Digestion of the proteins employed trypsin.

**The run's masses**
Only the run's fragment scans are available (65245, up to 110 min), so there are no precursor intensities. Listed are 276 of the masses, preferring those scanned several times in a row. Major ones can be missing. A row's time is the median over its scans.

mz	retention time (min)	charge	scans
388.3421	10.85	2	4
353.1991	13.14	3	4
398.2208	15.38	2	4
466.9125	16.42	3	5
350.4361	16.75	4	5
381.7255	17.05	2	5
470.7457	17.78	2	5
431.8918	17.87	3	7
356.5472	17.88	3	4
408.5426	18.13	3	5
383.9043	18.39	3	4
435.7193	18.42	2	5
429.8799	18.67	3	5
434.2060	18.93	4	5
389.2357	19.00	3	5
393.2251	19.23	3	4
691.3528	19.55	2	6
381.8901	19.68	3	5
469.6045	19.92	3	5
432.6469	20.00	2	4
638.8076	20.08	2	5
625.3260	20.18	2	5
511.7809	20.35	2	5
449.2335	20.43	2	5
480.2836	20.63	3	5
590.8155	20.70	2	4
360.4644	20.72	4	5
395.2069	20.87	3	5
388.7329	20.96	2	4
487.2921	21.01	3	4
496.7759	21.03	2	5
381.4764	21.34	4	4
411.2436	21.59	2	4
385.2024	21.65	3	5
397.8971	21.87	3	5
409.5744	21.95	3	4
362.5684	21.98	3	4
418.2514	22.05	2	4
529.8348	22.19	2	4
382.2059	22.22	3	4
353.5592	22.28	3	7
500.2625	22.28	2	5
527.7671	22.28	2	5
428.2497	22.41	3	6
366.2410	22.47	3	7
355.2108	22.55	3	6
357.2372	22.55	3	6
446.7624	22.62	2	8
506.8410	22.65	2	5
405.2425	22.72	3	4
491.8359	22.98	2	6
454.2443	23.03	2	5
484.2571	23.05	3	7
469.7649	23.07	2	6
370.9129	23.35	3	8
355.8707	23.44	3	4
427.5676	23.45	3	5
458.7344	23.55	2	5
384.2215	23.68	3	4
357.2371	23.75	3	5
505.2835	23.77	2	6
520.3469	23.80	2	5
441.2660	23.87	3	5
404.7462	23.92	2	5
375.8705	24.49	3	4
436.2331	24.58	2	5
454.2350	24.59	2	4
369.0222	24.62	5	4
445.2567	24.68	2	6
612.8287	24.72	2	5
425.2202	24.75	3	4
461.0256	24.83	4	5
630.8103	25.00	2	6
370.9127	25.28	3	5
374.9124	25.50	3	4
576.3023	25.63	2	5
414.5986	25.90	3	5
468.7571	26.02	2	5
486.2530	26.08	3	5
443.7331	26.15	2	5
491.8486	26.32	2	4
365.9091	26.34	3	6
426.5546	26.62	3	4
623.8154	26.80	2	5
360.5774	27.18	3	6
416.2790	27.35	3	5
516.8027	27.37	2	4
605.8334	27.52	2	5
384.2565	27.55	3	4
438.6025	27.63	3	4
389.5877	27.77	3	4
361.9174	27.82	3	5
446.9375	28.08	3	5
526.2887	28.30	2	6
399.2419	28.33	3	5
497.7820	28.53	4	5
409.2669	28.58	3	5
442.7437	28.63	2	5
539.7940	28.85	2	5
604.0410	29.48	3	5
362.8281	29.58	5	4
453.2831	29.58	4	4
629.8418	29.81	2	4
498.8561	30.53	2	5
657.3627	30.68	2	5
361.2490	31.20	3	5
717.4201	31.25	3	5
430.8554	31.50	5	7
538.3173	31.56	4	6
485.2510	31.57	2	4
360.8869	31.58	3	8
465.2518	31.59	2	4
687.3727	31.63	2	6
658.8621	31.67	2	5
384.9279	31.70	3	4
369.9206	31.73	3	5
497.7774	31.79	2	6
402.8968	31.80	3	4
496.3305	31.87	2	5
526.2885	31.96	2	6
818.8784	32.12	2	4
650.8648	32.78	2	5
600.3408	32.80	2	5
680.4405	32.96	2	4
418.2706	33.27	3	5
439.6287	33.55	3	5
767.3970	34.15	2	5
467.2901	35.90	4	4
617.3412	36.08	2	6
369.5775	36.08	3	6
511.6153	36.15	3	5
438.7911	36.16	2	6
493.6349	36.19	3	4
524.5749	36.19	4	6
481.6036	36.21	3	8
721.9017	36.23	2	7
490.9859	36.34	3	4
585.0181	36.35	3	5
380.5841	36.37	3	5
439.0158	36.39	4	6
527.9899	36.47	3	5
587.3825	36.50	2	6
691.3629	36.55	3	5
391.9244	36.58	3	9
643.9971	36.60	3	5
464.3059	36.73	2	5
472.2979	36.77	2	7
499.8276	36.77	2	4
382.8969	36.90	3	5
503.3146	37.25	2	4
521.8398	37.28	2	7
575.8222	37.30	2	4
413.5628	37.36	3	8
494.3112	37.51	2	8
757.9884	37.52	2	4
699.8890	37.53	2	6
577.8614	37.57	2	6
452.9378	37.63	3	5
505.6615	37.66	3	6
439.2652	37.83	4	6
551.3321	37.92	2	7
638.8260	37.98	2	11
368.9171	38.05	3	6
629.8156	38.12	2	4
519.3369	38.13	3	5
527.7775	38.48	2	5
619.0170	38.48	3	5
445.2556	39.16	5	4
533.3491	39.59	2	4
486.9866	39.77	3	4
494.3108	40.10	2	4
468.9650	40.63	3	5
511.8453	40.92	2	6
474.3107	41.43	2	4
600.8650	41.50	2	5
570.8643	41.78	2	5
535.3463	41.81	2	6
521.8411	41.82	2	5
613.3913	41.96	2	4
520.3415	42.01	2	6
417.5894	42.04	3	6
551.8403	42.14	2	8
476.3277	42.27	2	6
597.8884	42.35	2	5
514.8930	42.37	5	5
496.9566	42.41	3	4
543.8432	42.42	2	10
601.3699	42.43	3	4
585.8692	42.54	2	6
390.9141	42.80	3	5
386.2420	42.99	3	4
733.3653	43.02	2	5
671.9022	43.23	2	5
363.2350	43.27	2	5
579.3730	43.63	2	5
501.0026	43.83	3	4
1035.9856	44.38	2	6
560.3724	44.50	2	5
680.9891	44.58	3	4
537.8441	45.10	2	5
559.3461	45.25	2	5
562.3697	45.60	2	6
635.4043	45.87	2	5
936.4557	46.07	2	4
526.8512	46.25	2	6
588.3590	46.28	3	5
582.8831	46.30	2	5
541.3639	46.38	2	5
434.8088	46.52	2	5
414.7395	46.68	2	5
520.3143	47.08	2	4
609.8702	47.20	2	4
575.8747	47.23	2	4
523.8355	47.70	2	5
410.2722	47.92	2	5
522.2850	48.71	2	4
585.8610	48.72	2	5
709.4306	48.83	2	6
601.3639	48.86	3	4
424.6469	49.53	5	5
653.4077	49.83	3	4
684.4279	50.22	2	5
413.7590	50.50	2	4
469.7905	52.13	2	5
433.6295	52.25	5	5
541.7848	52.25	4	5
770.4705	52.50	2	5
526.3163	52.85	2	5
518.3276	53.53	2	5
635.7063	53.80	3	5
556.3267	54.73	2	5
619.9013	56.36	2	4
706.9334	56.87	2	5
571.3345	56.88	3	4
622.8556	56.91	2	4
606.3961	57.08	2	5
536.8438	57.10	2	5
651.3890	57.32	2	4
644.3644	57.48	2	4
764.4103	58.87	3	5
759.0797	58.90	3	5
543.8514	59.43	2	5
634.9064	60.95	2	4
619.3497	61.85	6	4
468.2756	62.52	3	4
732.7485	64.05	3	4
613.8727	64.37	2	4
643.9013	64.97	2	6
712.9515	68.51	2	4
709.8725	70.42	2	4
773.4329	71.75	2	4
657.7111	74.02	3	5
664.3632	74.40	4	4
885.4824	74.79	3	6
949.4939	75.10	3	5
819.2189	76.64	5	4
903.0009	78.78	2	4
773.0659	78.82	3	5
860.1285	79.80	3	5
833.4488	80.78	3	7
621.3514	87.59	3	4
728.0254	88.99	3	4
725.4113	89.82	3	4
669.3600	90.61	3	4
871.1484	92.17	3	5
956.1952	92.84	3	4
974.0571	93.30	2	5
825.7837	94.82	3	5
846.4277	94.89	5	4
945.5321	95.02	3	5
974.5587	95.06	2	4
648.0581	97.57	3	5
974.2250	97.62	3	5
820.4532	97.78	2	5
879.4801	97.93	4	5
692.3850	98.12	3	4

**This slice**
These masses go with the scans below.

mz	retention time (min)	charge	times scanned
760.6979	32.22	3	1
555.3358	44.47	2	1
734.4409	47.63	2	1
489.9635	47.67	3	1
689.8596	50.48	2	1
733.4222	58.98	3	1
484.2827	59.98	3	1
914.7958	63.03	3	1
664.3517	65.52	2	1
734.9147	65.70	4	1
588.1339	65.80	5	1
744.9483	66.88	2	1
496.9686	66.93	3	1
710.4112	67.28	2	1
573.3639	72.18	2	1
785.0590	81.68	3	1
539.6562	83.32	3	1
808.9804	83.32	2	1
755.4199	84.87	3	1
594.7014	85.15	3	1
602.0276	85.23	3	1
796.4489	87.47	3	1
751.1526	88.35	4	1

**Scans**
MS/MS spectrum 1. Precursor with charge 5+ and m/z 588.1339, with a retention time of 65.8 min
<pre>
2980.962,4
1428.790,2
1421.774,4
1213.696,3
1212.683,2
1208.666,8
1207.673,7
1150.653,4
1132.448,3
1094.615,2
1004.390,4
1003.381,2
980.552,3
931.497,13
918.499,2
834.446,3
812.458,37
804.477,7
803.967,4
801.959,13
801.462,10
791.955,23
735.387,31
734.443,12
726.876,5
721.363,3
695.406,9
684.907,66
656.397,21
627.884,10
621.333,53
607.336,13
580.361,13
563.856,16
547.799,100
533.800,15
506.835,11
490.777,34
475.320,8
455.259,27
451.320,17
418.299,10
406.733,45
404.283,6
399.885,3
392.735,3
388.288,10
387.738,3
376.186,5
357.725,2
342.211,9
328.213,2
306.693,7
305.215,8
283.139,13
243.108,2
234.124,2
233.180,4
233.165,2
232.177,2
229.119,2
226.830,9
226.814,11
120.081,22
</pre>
Fragment assignments:
Imm-F 120.08
internal LD 229.12
internal GAN 243.11
internal PAN 283.14
whole tag 305.22
b3^2 306.69
b4^2 342.21
internal FLD 376.19
b5^2 406.73
b1 418.30
y1 451.32
b6^2 455.26
b7^2 490.78
y3^2 506.84
b8^2 547.80
y4^2 563.86
y2 580.36
b9^2 621.33
y6^2 627.88
y7^2 656.40
y8^2 684.91
b11-NH3^2 726.88
y9^2 734.44
b11^2 735.39
y10^2 791.96
b5 812.46
b7 980.55
Ranking:
1) [TMTpro]-LHGAEPANFLDVGGGANK[TMTpro]EK[TMTpro] - 98%

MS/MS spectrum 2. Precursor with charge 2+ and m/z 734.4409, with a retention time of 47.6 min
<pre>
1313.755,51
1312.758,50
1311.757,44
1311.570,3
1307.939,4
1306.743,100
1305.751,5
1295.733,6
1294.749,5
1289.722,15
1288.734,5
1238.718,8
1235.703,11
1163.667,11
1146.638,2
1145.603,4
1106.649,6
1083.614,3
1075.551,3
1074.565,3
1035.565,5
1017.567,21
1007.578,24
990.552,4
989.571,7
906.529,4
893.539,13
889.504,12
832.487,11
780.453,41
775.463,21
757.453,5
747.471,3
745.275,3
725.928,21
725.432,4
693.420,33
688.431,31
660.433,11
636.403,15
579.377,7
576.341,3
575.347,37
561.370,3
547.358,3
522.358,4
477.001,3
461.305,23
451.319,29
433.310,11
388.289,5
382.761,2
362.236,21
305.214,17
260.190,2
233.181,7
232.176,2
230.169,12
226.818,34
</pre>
Fragment assignments:
whole tag 305.21
b1 362.24
a2 433.31
y1 451.32
b2 461.31
a3 547.36
y2-H2O 561.37
b3 575.35
y2 579.38
y3 636.40
a4 660.43
b4 688.43
y4 693.42
parent-H2O^2 725.43
parent-NH3^2 725.93
a5 747.47
b5-H2O 757.45
b5 775.46
y5 780.45
b6 832.49
b7 889.50
y6 893.54
y7-H2O 989.57
y7-NH3 990.55
y7 1007.58
b8 1017.57
y8 1106.65
Ranking:
1) [TMTpro]-GVNLSGGQK[TMTpro] - 99%

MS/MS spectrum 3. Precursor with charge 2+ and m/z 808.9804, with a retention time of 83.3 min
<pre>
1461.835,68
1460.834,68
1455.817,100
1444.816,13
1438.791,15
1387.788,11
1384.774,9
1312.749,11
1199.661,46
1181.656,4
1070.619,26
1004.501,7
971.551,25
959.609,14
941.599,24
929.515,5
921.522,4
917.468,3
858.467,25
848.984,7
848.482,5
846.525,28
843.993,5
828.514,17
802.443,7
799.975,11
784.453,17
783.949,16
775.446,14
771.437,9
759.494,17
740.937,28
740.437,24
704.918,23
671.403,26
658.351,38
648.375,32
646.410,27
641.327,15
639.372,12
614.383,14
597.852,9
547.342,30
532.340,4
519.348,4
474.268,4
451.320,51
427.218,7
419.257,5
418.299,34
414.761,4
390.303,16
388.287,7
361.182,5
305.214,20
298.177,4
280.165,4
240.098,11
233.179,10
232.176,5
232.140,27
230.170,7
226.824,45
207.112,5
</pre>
Fragment assignments:
y2 232.14
internal SIP-H2O 280.17
internal SIP 298.18
whole tag 305.21
y3 361.18
a1 390.30
b1 418.30
internal PSIE 427.22
y4 474.27
a2 519.35
b2 547.34
y6-NH3 641.33
b3 646.41
y6 658.35
b4 759.49
y7 771.44
parent-H2O^2 799.98
b5-H2O 828.51
b5 846.53
y8 858.47
b6-H2O 941.60
b6 959.61
y9 971.55
y10 1070.62
y11-H2O 1181.66
y11 1199.66
Ranking:
1) [TMTpro]-IEVLSIPSIEGR - 99%

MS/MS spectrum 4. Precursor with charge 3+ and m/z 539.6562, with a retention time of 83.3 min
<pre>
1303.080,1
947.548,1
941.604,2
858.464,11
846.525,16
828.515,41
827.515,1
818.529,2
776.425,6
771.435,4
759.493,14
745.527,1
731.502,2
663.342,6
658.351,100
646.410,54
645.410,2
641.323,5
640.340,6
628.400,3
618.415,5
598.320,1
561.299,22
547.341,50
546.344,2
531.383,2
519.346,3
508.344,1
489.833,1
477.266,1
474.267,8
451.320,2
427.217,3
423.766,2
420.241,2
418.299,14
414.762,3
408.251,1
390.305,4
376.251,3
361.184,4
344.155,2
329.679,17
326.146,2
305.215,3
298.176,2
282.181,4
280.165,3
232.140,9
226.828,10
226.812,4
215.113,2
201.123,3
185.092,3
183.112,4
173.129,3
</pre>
The same neutral mass as scan 3, at another charge and at about the same time. The peaks in common include scan 3's b4, b5, y2, y3, y4, y6, y7 and y8.
Fragment assignments:
internal LS-CO 173.13
internal LS-H2O 183.11
internal PS 185.09
internal LS 201.12
y2-NH3 215.11
y2 232.14
internal SIP-H2O 280.17
internal SIP 298.18
whole tag 305.22
y6^2 329.68
y3-NH3 344.16
y3 361.18
a1 390.31
b1 418.30
internal PSIE 427.22
y4 474.27
a2 519.35
b2 547.34
y5 561.30
a3 618.42
b3-H2O 628.40
y6-H2O 640.34
y6-NH3 641.32
b3 646.41
y6 658.35
a4 731.50
b4 759.49
y7 771.44
a5 818.53
b5-H2O 828.52
b5 846.53
y8 858.46
b6-H2O 941.60
Ranking:
1) [TMTpro]-IEVLSIPSIEGR - 99%

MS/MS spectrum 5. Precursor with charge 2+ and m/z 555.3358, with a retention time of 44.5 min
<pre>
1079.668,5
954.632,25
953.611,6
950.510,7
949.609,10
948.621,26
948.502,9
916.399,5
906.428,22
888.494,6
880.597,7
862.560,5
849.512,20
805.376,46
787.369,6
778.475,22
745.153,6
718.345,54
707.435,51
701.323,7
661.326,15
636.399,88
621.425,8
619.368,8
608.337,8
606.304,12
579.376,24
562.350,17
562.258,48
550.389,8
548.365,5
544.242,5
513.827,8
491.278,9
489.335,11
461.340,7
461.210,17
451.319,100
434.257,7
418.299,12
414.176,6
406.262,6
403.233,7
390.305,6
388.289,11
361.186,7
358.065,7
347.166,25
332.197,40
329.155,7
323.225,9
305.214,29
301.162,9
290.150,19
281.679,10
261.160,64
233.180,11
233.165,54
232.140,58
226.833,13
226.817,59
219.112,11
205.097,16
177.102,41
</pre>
Fragment assignments:
a2 233.17
b2 261.16
internal FAA 290.15
whole tag 305.21
b3 332.20
internal FAAA 361.19
b4 403.23
y1 451.32
y2-NH3 562.35
y2 579.38
y3-NH3 619.37
y3 636.40
y4 707.44
y5 778.48
y6 849.51
Ranking:
1) LFAAAGQK[TMTpro] - 99%

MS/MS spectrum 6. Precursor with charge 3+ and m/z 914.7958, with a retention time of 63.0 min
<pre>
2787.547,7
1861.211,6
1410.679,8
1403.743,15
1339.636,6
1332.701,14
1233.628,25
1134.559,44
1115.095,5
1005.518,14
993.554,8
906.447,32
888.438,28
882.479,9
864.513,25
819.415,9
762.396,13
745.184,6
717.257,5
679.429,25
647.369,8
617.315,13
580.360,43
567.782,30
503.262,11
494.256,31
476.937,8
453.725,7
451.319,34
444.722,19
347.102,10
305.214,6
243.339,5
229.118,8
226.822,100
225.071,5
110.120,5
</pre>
Fragment assignments:
internal LD 229.12
whole tag 305.21
internal C[Carbamidomethyl]GE 347.10
y1 451.32
y2 580.36
b3 647.37
y3 679.43
b4 762.40
b5 819.42
y5 864.51
b6-H2O 888.44
b6 906.45
y6 993.55
b7 1005.52
b8 1134.56
b9 1233.63
b10 1332.70
y9 1339.64
b11 1403.74
y10 1410.68
Ranking:
1) [TMTpro]-NLDDGSVEVVAC[Carbamidomethyl]GEEGQVEK[TMTpro] - 99%

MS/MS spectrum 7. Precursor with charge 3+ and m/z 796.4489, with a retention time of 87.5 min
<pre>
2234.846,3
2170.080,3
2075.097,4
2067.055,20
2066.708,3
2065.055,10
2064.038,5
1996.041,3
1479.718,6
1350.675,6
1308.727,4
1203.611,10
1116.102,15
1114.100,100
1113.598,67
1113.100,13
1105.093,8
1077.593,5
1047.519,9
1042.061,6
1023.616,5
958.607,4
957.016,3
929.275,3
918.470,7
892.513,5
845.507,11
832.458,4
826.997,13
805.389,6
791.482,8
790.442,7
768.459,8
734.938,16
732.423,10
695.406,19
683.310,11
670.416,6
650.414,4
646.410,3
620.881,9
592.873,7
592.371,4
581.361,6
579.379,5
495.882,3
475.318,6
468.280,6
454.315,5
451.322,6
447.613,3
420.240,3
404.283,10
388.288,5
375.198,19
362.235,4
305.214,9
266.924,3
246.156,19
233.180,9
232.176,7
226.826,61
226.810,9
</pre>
Fragment assignments:
y2 246.16
whole tag 305.21
b1 362.24
y3 375.20
b3^2 454.32
b2 475.32
b5^2 592.37
b5^2 isotope 592.87
b6^2 620.88
b7^2 670.42
b8^2 734.94
parent-NH3^3 790.44
b9^2 791.48
y7 805.39
b10^2 827.00
b11^2 892.51
y8 918.47
y9 1047.52
y11 1203.61
y12 1350.68
y13 1479.72
Ranking:
1) [TMTpro]-GLK[TMTpro]EFGVELAMLDEAR at M+1 - 99%

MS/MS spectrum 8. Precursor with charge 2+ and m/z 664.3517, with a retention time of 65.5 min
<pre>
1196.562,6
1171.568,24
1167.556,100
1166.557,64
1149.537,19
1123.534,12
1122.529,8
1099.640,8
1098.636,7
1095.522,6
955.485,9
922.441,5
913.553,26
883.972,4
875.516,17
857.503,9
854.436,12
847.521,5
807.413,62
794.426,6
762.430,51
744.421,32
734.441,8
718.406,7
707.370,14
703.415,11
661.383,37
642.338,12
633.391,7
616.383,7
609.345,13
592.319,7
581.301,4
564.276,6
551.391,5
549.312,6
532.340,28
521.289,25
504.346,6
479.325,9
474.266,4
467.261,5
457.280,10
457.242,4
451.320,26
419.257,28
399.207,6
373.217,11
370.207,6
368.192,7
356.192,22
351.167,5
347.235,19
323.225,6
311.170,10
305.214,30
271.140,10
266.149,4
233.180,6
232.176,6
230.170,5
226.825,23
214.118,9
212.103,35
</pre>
Fragment assignments:
whole tag 305.21
y5^2 311.17
y3-NH3 356.19
y3 373.22
y4-NH3 457.24
y4 474.27
b2 521.29
b3 707.37
y6 807.41
b4 854.44
y7 922.44
b5 955.49
Ranking:
1) [TMTpro]-TDWFTPTR - 98%

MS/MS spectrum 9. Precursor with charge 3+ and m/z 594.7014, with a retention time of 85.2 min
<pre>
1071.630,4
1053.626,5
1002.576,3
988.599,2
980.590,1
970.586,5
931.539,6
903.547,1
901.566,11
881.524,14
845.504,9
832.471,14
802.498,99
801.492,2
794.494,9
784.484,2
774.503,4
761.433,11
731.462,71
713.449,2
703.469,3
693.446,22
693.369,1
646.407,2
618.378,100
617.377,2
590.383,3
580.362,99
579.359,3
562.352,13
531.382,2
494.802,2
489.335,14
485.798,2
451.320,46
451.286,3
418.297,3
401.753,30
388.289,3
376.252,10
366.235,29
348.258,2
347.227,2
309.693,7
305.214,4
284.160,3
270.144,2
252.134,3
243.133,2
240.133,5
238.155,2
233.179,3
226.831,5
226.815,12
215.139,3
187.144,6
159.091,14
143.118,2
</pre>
Fragment assignments:
internal TI-CO 187.14
internal TI 215.14
internal LE 243.13
whole tag 305.21
y3^2 347.23
a1 348.26
b1 376.25
y1 451.32
b2 489.34
y2-H2O 562.35
y2 580.36
a3 590.38
b3 618.38
y3 693.45
a4 703.47
b4-H2O 713.45
b4 731.46
a5 774.50
b5-H2O 784.48
y4 794.49
b5 802.50
y5 881.52
b6 901.57
b7-H2O 970.59
y6 980.59
b7 988.60
b8-H2O 1071.63
Ranking:
1) [TMTpro]-ALELAVSTIEK[TMTpro] - 99%

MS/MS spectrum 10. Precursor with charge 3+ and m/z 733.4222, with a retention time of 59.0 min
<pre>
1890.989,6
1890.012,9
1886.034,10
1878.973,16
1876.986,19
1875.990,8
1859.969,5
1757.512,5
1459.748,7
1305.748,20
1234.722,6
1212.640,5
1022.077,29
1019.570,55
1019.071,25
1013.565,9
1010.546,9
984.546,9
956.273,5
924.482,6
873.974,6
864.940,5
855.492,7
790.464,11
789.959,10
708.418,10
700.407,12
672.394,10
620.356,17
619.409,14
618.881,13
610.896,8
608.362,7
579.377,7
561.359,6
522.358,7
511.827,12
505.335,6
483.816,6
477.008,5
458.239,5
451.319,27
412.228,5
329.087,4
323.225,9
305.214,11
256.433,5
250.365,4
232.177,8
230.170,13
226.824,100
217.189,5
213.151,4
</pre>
Fragment assignments:
whole tag 305.21
y1 451.32
b2 505.34
y2 579.38
b5^2 608.36
b3 620.36
b6^2 672.39
y3 708.42
y7^2 789.96
y7^2 isotope 790.46
y4 855.49
Ranking:
1) [TMTpro]-SIDK[TMTpro]YQFQ[Deamidated]QK[TMTpro] - 98%

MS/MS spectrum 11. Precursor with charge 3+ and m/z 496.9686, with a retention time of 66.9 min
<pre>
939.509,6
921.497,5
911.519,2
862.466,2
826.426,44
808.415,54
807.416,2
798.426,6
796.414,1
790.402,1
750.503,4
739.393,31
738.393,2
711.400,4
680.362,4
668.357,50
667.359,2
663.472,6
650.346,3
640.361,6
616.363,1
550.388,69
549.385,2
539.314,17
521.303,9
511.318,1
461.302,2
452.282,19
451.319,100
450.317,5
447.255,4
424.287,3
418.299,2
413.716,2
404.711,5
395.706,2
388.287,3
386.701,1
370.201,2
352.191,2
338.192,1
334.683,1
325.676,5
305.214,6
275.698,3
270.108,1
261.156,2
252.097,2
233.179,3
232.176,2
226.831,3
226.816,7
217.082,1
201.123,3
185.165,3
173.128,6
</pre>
Fragment assignments:
internal SL-CO 173.13
internal SL 201.12
internal SE 217.08
y2^2 275.70
whole tag 305.21
a1 424.29
y1 451.32
b1 452.28
a2 511.32
b2-H2O 521.30
b2 539.31
y2 550.39
a3 640.36
b3-H2O 650.35
y3 663.47
b3 668.36
a4 711.40
b4 739.39
y4 750.50
a5 798.43
b5-H2O 808.42
b5 826.43
a6 911.52
b6-H2O 921.50
b6 939.51
Ranking:
1) [TMTpro]-FSEASLVK[TMTpro] - 99%

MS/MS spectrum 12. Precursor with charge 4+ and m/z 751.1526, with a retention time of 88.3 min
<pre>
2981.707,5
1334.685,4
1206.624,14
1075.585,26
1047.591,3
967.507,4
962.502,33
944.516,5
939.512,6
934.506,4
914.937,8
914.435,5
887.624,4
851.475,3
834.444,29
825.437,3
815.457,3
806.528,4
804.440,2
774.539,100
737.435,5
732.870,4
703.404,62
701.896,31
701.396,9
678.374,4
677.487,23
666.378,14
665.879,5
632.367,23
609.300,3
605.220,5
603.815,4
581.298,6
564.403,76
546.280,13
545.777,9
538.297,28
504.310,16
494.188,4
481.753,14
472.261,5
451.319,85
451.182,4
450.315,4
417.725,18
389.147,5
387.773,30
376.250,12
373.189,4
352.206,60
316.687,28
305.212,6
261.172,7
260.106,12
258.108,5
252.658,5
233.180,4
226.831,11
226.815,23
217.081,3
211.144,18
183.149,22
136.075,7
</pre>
Fragment assignments:
Imm-Y 136.08
internal LP-CO 183.15
internal LP 211.14
internal ES 217.08
internal QE 258.11
internal MQ 260.11
whole tag 305.21
internal MQL 373.19
b1 376.25
y4^2 387.77
internal MQE 389.15
internal YTDA 451.18
y1 451.32
internal ESNY 494.19
b2 504.31
y2 564.40
b3 632.37
y3 677.49
b4 703.40
y4 774.54
b5 834.44
y5 887.62
a6 934.51
b6 962.50
a7 1047.59
b7 1075.59
b8 1206.62
b9 1334.69
Ranking:
1) [TMTpro]-AQQAMQLMQESNYTDALPLLK[TMTpro] - 99%

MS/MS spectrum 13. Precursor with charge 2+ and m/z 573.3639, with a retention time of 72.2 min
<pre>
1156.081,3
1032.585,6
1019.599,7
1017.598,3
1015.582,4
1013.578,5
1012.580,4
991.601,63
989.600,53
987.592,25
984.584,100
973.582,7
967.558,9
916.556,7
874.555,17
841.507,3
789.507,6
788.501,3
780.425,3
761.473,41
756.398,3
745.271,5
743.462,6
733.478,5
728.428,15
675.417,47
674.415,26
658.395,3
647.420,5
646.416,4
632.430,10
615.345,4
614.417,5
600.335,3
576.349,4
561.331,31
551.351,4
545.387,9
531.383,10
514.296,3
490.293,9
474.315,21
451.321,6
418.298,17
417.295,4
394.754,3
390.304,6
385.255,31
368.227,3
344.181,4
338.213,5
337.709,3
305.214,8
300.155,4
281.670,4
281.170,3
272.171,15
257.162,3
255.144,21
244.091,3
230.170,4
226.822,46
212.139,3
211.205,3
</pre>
Fragment assignments:
y2-NH3 255.14
y2 272.17
whole tag 305.21
internal LTE 344.18
y3-NH3 368.23
y3 385.26
a1 390.30
b1 418.30
y4 514.30
b2 531.38
b3-H2O 614.42
y5 615.35
b3 632.43
y6 728.43
a4 733.48
b4-H2O 743.46
b4 761.47
b5 874.56
Ranking:
1) [TMTpro]-LLTELPR - 99%

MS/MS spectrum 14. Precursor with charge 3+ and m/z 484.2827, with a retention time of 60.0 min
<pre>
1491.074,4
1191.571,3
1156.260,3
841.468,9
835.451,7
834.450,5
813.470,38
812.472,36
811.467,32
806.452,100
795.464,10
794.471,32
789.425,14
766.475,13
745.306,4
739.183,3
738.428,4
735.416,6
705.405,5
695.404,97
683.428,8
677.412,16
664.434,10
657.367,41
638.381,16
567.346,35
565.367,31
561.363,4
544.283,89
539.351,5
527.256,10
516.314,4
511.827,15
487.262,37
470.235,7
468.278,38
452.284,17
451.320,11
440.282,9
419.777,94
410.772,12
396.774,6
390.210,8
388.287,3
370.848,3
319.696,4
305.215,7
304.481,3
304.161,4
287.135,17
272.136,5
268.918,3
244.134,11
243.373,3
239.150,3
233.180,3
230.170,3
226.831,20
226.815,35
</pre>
Fragment assignments:
y4^2 244.13
y2-NH3 272.14
whole tag 305.22
y3 390.21
a1 440.28
b1 468.28
y4-NH3 470.24
y4 487.26
y5-NH3 527.26
a2 539.35
y5 544.28
b2 567.35
b3 638.38
y6 657.37
b4 695.40
y7-H2O 738.43
a5 766.48
b5 794.47
Ranking:
1) [TMTpro]-YVAGVLGPTNR - 99%

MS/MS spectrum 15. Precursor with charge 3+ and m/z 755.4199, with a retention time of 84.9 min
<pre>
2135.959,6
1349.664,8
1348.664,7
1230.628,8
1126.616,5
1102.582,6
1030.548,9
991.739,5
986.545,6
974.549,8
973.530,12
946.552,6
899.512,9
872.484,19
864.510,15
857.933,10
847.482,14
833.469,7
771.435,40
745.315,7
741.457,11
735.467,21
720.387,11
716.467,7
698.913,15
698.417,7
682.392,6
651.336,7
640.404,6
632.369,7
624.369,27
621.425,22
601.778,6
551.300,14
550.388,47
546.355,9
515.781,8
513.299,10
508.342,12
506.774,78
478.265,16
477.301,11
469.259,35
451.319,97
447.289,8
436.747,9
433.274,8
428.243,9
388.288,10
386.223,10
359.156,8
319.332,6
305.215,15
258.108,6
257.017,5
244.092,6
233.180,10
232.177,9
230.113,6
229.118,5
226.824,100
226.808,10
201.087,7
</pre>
Fragment assignments:
internal TGA 230.11
internal GAE 258.11
whole tag 305.22
internal TGAE 359.16
y1 451.32
b2 477.30
y2 550.39
y3 621.43
b3 624.37
y4 735.47
b4 771.44
y5-NH3 847.48
y5 864.51
b5 872.48
y6-NH3 946.55
b6 973.53
b7 1030.55
b9 1230.63
Ranking:
1) [TMTpro]-TAFFTTGAEAVENAVK[TMTpro] - 99%

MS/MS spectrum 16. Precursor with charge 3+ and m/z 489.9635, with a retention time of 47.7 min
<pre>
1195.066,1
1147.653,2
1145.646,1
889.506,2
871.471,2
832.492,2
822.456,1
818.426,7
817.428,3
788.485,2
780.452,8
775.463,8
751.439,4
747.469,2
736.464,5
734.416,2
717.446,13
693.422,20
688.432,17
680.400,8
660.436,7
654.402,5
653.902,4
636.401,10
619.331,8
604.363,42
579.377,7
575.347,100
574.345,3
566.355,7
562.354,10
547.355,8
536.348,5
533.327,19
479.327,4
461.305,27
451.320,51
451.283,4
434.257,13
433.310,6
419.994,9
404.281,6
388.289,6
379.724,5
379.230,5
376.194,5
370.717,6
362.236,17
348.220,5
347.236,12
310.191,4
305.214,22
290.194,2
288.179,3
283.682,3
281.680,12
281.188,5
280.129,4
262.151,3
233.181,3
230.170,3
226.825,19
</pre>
The same neutral mass as scan 2, in a different charge state and at about the same time. Shared peaks include that scan's b5, b6, b7, y1, y2, y3, y4 and y5.
Fragment assignments:
y2-NH3^2 281.68
y2^2 290.19
whole tag 305.21
y3-NH3^2 310.19
b1 362.24
a2 433.31
y1 451.32
b2 461.31
a3 547.36
y2-NH3 562.35
b3 575.35
y2 579.38
y3 636.40
a4 660.44
b4 688.43
y4 693.42
a5 747.47
b5 775.46
y5 780.45
b6 832.49
b7 889.51
Ranking:
1) [TMTpro]-GVNLSGGQK[TMTpro] - 99%

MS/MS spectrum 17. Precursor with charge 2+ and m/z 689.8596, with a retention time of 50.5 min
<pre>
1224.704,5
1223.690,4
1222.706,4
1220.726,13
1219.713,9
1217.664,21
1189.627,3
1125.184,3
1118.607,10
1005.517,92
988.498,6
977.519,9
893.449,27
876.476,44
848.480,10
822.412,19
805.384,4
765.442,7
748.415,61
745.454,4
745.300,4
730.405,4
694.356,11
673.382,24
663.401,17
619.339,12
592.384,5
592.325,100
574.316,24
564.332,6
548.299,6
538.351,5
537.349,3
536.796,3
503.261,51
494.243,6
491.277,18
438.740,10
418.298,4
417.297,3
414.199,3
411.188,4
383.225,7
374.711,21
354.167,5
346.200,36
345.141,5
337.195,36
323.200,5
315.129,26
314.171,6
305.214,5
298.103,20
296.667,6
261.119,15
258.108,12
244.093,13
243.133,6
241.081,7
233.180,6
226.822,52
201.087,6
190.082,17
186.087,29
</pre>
Fragment assignments:
internal GQ 186.09
y2 190.08
internal EL 243.13
y3-NH3 244.09
internal QE 258.11
y3 261.12
whole tag 305.21
internal ELA 314.17
internal GQE 315.13
internal VGQE 414.20
b2 491.28
a3 564.33
b3-H2O 574.32
b3 592.33
b4-H2O 673.38
b5-H2O 730.41
b5 748.42
a6 848.48
b6 876.48
a7 977.52
b7-NH3 988.50
b7 1005.52
b8 1118.61
b9 1189.63
Ranking:
1) [TMTpro]-GETVGQELAGN - 99%

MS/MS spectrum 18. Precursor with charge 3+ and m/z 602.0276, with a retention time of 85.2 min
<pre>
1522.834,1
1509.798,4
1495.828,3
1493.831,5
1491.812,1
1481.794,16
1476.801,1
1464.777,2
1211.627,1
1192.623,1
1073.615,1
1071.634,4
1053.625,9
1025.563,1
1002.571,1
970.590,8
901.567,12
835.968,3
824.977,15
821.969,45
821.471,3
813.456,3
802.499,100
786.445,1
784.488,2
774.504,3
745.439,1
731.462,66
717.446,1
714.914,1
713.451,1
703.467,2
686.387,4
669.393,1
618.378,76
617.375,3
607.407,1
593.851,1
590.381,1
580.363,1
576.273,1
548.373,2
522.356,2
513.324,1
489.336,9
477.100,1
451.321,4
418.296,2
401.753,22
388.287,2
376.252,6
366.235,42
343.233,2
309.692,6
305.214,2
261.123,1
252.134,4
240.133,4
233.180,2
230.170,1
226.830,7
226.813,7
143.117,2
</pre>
Against scan 9, this peptide measures about 21.98 Da heavier. Recurring here: that scan's b1, b2, b3, b4, b5, b6 and y1. Shifted by that mass: scan 9's y6 to 1002.57.
Fragment assignments:
whole tag 305.21
b1 376.25
y1 451.32
b2 489.34
a3 590.38
y8^2 593.85
b3 618.38
a4 703.47
b4-H2O 713.45
y10^2 714.91
b4 731.46
a5 774.50
b5-H2O 784.49
b5 802.50
b6 901.57
b7-H2O 970.59
y6 1002.57
b8-H2O 1071.63
y7 1073.62
Ranking:
1) [TMTpro]-ALELAVSTIEK[TMTpro], carrying a sodium ion in place of a proton (+21.982 Da) at an undetermined site - 90%

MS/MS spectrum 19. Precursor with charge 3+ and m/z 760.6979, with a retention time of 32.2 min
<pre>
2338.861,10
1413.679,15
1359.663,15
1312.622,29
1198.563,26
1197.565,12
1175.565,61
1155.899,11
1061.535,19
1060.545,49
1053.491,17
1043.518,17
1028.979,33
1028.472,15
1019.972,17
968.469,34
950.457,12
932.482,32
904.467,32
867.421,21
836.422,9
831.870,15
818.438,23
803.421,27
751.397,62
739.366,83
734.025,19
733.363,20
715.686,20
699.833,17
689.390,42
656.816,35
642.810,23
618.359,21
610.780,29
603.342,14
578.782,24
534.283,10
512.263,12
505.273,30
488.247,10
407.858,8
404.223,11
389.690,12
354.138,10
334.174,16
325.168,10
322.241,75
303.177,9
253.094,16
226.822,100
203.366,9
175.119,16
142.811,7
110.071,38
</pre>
Fragment assignments:
Imm-H 110.07
y1 175.12
internal HD 253.09
y3 303.18
internal THD 354.14
y4 404.22
y5-NH3 488.25
y5 505.27
b3-CH4SO 603.34
b8^2 610.78
y6 618.36
y12^2 656.82
y7 689.39
parent-CH4SO^3 739.37
b5-CH4SO 803.42
y8 818.44
b12^2 831.87
b5 867.42
b6-CH4SO 904.47
y9 932.48
b6-H2O 950.46
b6 968.47
y10-NH3 1043.52
b17^2 1053.49
y10 1060.55
y11 1175.57
y12 1312.62
y13 1413.68
Ranking:
1) [TMTpro]-M[Oxidation]NTEATHDQNEALTTGAR - 99%

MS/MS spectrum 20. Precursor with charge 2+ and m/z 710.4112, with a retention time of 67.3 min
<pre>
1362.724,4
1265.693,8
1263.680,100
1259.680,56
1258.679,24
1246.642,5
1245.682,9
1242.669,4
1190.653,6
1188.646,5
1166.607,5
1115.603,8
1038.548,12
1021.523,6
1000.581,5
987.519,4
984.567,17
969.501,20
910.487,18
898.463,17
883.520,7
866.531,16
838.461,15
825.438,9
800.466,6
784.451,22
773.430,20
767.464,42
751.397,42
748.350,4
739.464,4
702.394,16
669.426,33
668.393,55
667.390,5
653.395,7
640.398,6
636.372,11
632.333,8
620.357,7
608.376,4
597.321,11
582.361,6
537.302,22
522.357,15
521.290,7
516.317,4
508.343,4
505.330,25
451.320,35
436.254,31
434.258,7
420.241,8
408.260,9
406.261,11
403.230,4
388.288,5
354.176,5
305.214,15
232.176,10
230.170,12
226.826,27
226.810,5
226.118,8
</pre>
Fragment assignments:
whole tag 305.21
a1 408.26
b1 436.25
y1 451.32
y2-NH3 505.33
y2 522.36
b2 537.30
a3 608.38
b3 636.37
y3 669.43
b4 751.40
y4 784.45
y5 883.52
b5 898.46
b6 969.50
y6 984.57
Ranking:
1) [TMTpro]-MTVDFAK[TMTpro] - 99%

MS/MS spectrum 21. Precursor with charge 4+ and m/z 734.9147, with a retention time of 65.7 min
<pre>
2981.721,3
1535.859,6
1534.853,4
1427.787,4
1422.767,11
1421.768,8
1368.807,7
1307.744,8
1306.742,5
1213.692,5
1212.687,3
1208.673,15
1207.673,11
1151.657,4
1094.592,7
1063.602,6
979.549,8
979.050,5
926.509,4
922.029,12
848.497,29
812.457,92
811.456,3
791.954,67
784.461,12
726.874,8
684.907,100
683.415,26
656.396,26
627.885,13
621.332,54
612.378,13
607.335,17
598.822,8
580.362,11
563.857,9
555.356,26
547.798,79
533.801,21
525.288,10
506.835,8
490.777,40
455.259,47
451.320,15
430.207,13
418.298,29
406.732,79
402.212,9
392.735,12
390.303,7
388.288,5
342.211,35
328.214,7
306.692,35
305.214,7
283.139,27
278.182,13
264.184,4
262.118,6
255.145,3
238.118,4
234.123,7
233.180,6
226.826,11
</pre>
Same neutral mass as scan 1, at another charge and at about the same time. The peaks in common include that scan's y1, y2, y3^2, y4^2, y6^2, y7^2, y8^2 and y10^2.
Fragment assignments:
internal NF-CO 234.12
internal NF 262.12
b2^2 278.18
internal PAN 283.14
whole tag 305.21
b3^2 306.69
b4^2 342.21
a1 390.30
b5^2 406.73
b1 418.30
internal PANF 430.21
y1 451.32
b6^2 455.26
b7^2 490.78
y3^2 506.84
b8^2 547.80
b2 555.36
y4^2 563.86
y2 580.36
b3 612.38
b9^2 621.33
y6^2 627.89
y7^2 656.40
b4 683.42
y8^2 684.91
b11-NH3^2 726.87
a5 784.46
y10^2 791.95
b5 812.46
y11^2 848.50
y12^2 922.03
y13^2 979.05
parent^3 979.55
b8 1094.59
y8 1368.81
Ranking:
1) [TMTpro]-LHGAEPANFLDVGGGANK[TMTpro]EK[TMTpro] - 99%

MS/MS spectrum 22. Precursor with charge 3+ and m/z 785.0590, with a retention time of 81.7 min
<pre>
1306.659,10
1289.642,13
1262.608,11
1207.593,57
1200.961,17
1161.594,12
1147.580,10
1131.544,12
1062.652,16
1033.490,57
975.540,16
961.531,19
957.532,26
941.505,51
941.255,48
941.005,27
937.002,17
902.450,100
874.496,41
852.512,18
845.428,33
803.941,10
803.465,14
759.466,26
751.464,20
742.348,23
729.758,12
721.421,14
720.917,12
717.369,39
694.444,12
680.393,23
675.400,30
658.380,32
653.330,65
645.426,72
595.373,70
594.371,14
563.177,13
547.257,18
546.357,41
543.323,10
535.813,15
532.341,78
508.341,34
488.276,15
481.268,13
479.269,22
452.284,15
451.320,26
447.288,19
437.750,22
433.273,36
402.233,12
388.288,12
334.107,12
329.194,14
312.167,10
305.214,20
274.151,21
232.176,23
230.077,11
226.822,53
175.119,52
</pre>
Fragment assignments:
y1 175.12
whole tag 305.21
y3-NH3 312.17
y3 329.19
internal DSM 334.11
b1 433.27
b2 532.34
b3 645.43
y7 717.37
b4 759.47
y9 845.43
b5 874.50
y10 902.45
b6 961.53
y11 1033.49
b8 1207.59
Ranking:
1) [TMTpro]-QVINDSMDIMGGAGISMGPR - 99%

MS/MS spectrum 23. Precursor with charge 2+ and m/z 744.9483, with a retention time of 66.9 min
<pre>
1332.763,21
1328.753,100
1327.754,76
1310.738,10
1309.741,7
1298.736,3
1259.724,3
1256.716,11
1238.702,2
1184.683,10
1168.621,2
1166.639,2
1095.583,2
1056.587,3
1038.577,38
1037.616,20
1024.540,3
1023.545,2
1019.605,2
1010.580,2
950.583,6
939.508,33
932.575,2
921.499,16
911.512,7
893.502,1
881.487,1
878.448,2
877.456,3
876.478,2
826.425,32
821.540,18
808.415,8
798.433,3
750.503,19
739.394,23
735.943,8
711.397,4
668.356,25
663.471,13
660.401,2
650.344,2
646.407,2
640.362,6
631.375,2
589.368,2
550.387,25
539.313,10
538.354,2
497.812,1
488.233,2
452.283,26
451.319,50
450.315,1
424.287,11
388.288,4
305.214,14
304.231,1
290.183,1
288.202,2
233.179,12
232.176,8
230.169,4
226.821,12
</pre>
Same neutral mass as scan 11, in a different charge state and at about the same time. Shared peaks include that scan's b3, b4, b5, b6, y1, y2, y3 and y4.
Fragment assignments:
whole tag 305.21
a1 424.29
y1 451.32
b1 452.28
b2 539.31
y2 550.39
a3 640.36
b3-H2O 650.34
y3 663.47
b3 668.36
a4 711.40
parent-H2O^2 735.94
b4 739.39
y4 750.50
a5 798.43
b5-H2O 808.42
y5 821.54
b5 826.43
a6 911.51
b6-H2O 921.50
y6-H2O 932.58
b6 939.51
y6 950.58
a7 1010.58
y7-H2O 1019.61
y7 1037.62
b7 1038.58
Ranking:
1) [TMTpro]-FSEASLVK[TMTpro] - 99%

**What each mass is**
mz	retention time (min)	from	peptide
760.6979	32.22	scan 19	[TMTpro]-M[Oxidation]NTEATHDQNEALTTGAR
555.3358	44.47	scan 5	LFAAAGQK[TMTpro]
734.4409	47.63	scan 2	[TMTpro]-GVNLSGGQK[TMTpro]
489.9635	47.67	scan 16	[TMTpro]-GVNLSGGQK[TMTpro]
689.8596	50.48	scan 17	[TMTpro]-GETVGQELAGN
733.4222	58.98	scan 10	[TMTpro]-SIDK[TMTpro]YQFQ[Deamidated]QK[TMTpro]
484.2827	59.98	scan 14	[TMTpro]-YVAGVLGPTNR
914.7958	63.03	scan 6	[TMTpro]-NLDDGSVEVVAC[Carbamidomethyl]GEEGQVEK[TMTpro]
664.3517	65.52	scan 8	[TMTpro]-TDWFTPTR
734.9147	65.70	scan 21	[TMTpro]-LHGAEPANFLDVGGGANK[TMTpro]EK[TMTpro]
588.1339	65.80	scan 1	[TMTpro]-LHGAEPANFLDVGGGANK[TMTpro]EK[TMTpro]
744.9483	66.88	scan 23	[TMTpro]-FSEASLVK[TMTpro]
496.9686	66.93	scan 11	[TMTpro]-FSEASLVK[TMTpro]
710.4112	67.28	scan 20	[TMTpro]-MTVDFAK[TMTpro]
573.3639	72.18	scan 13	[TMTpro]-LLTELPR
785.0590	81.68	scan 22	[TMTpro]-QVINDSMDIMGGAGISMGPR
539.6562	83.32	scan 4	[TMTpro]-IEVLSIPSIEGR
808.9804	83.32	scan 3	[TMTpro]-IEVLSIPSIEGR
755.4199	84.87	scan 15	[TMTpro]-TAFFTTGAEAVENAVK[TMTpro]
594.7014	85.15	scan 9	[TMTpro]-ALELAVSTIEK[TMTpro]
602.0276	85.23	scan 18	[TMTpro]-ALELAVSTIEK[TMTpro] plus a sodium ion in place of a proton (+21.982 Da), site not determined
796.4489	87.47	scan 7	[TMTpro]-GLK[TMTpro]EFGVELAMLDEAR at M+1
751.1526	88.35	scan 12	[TMTpro]-AQQAMQLMQESNYTDALPLLK[TMTpro]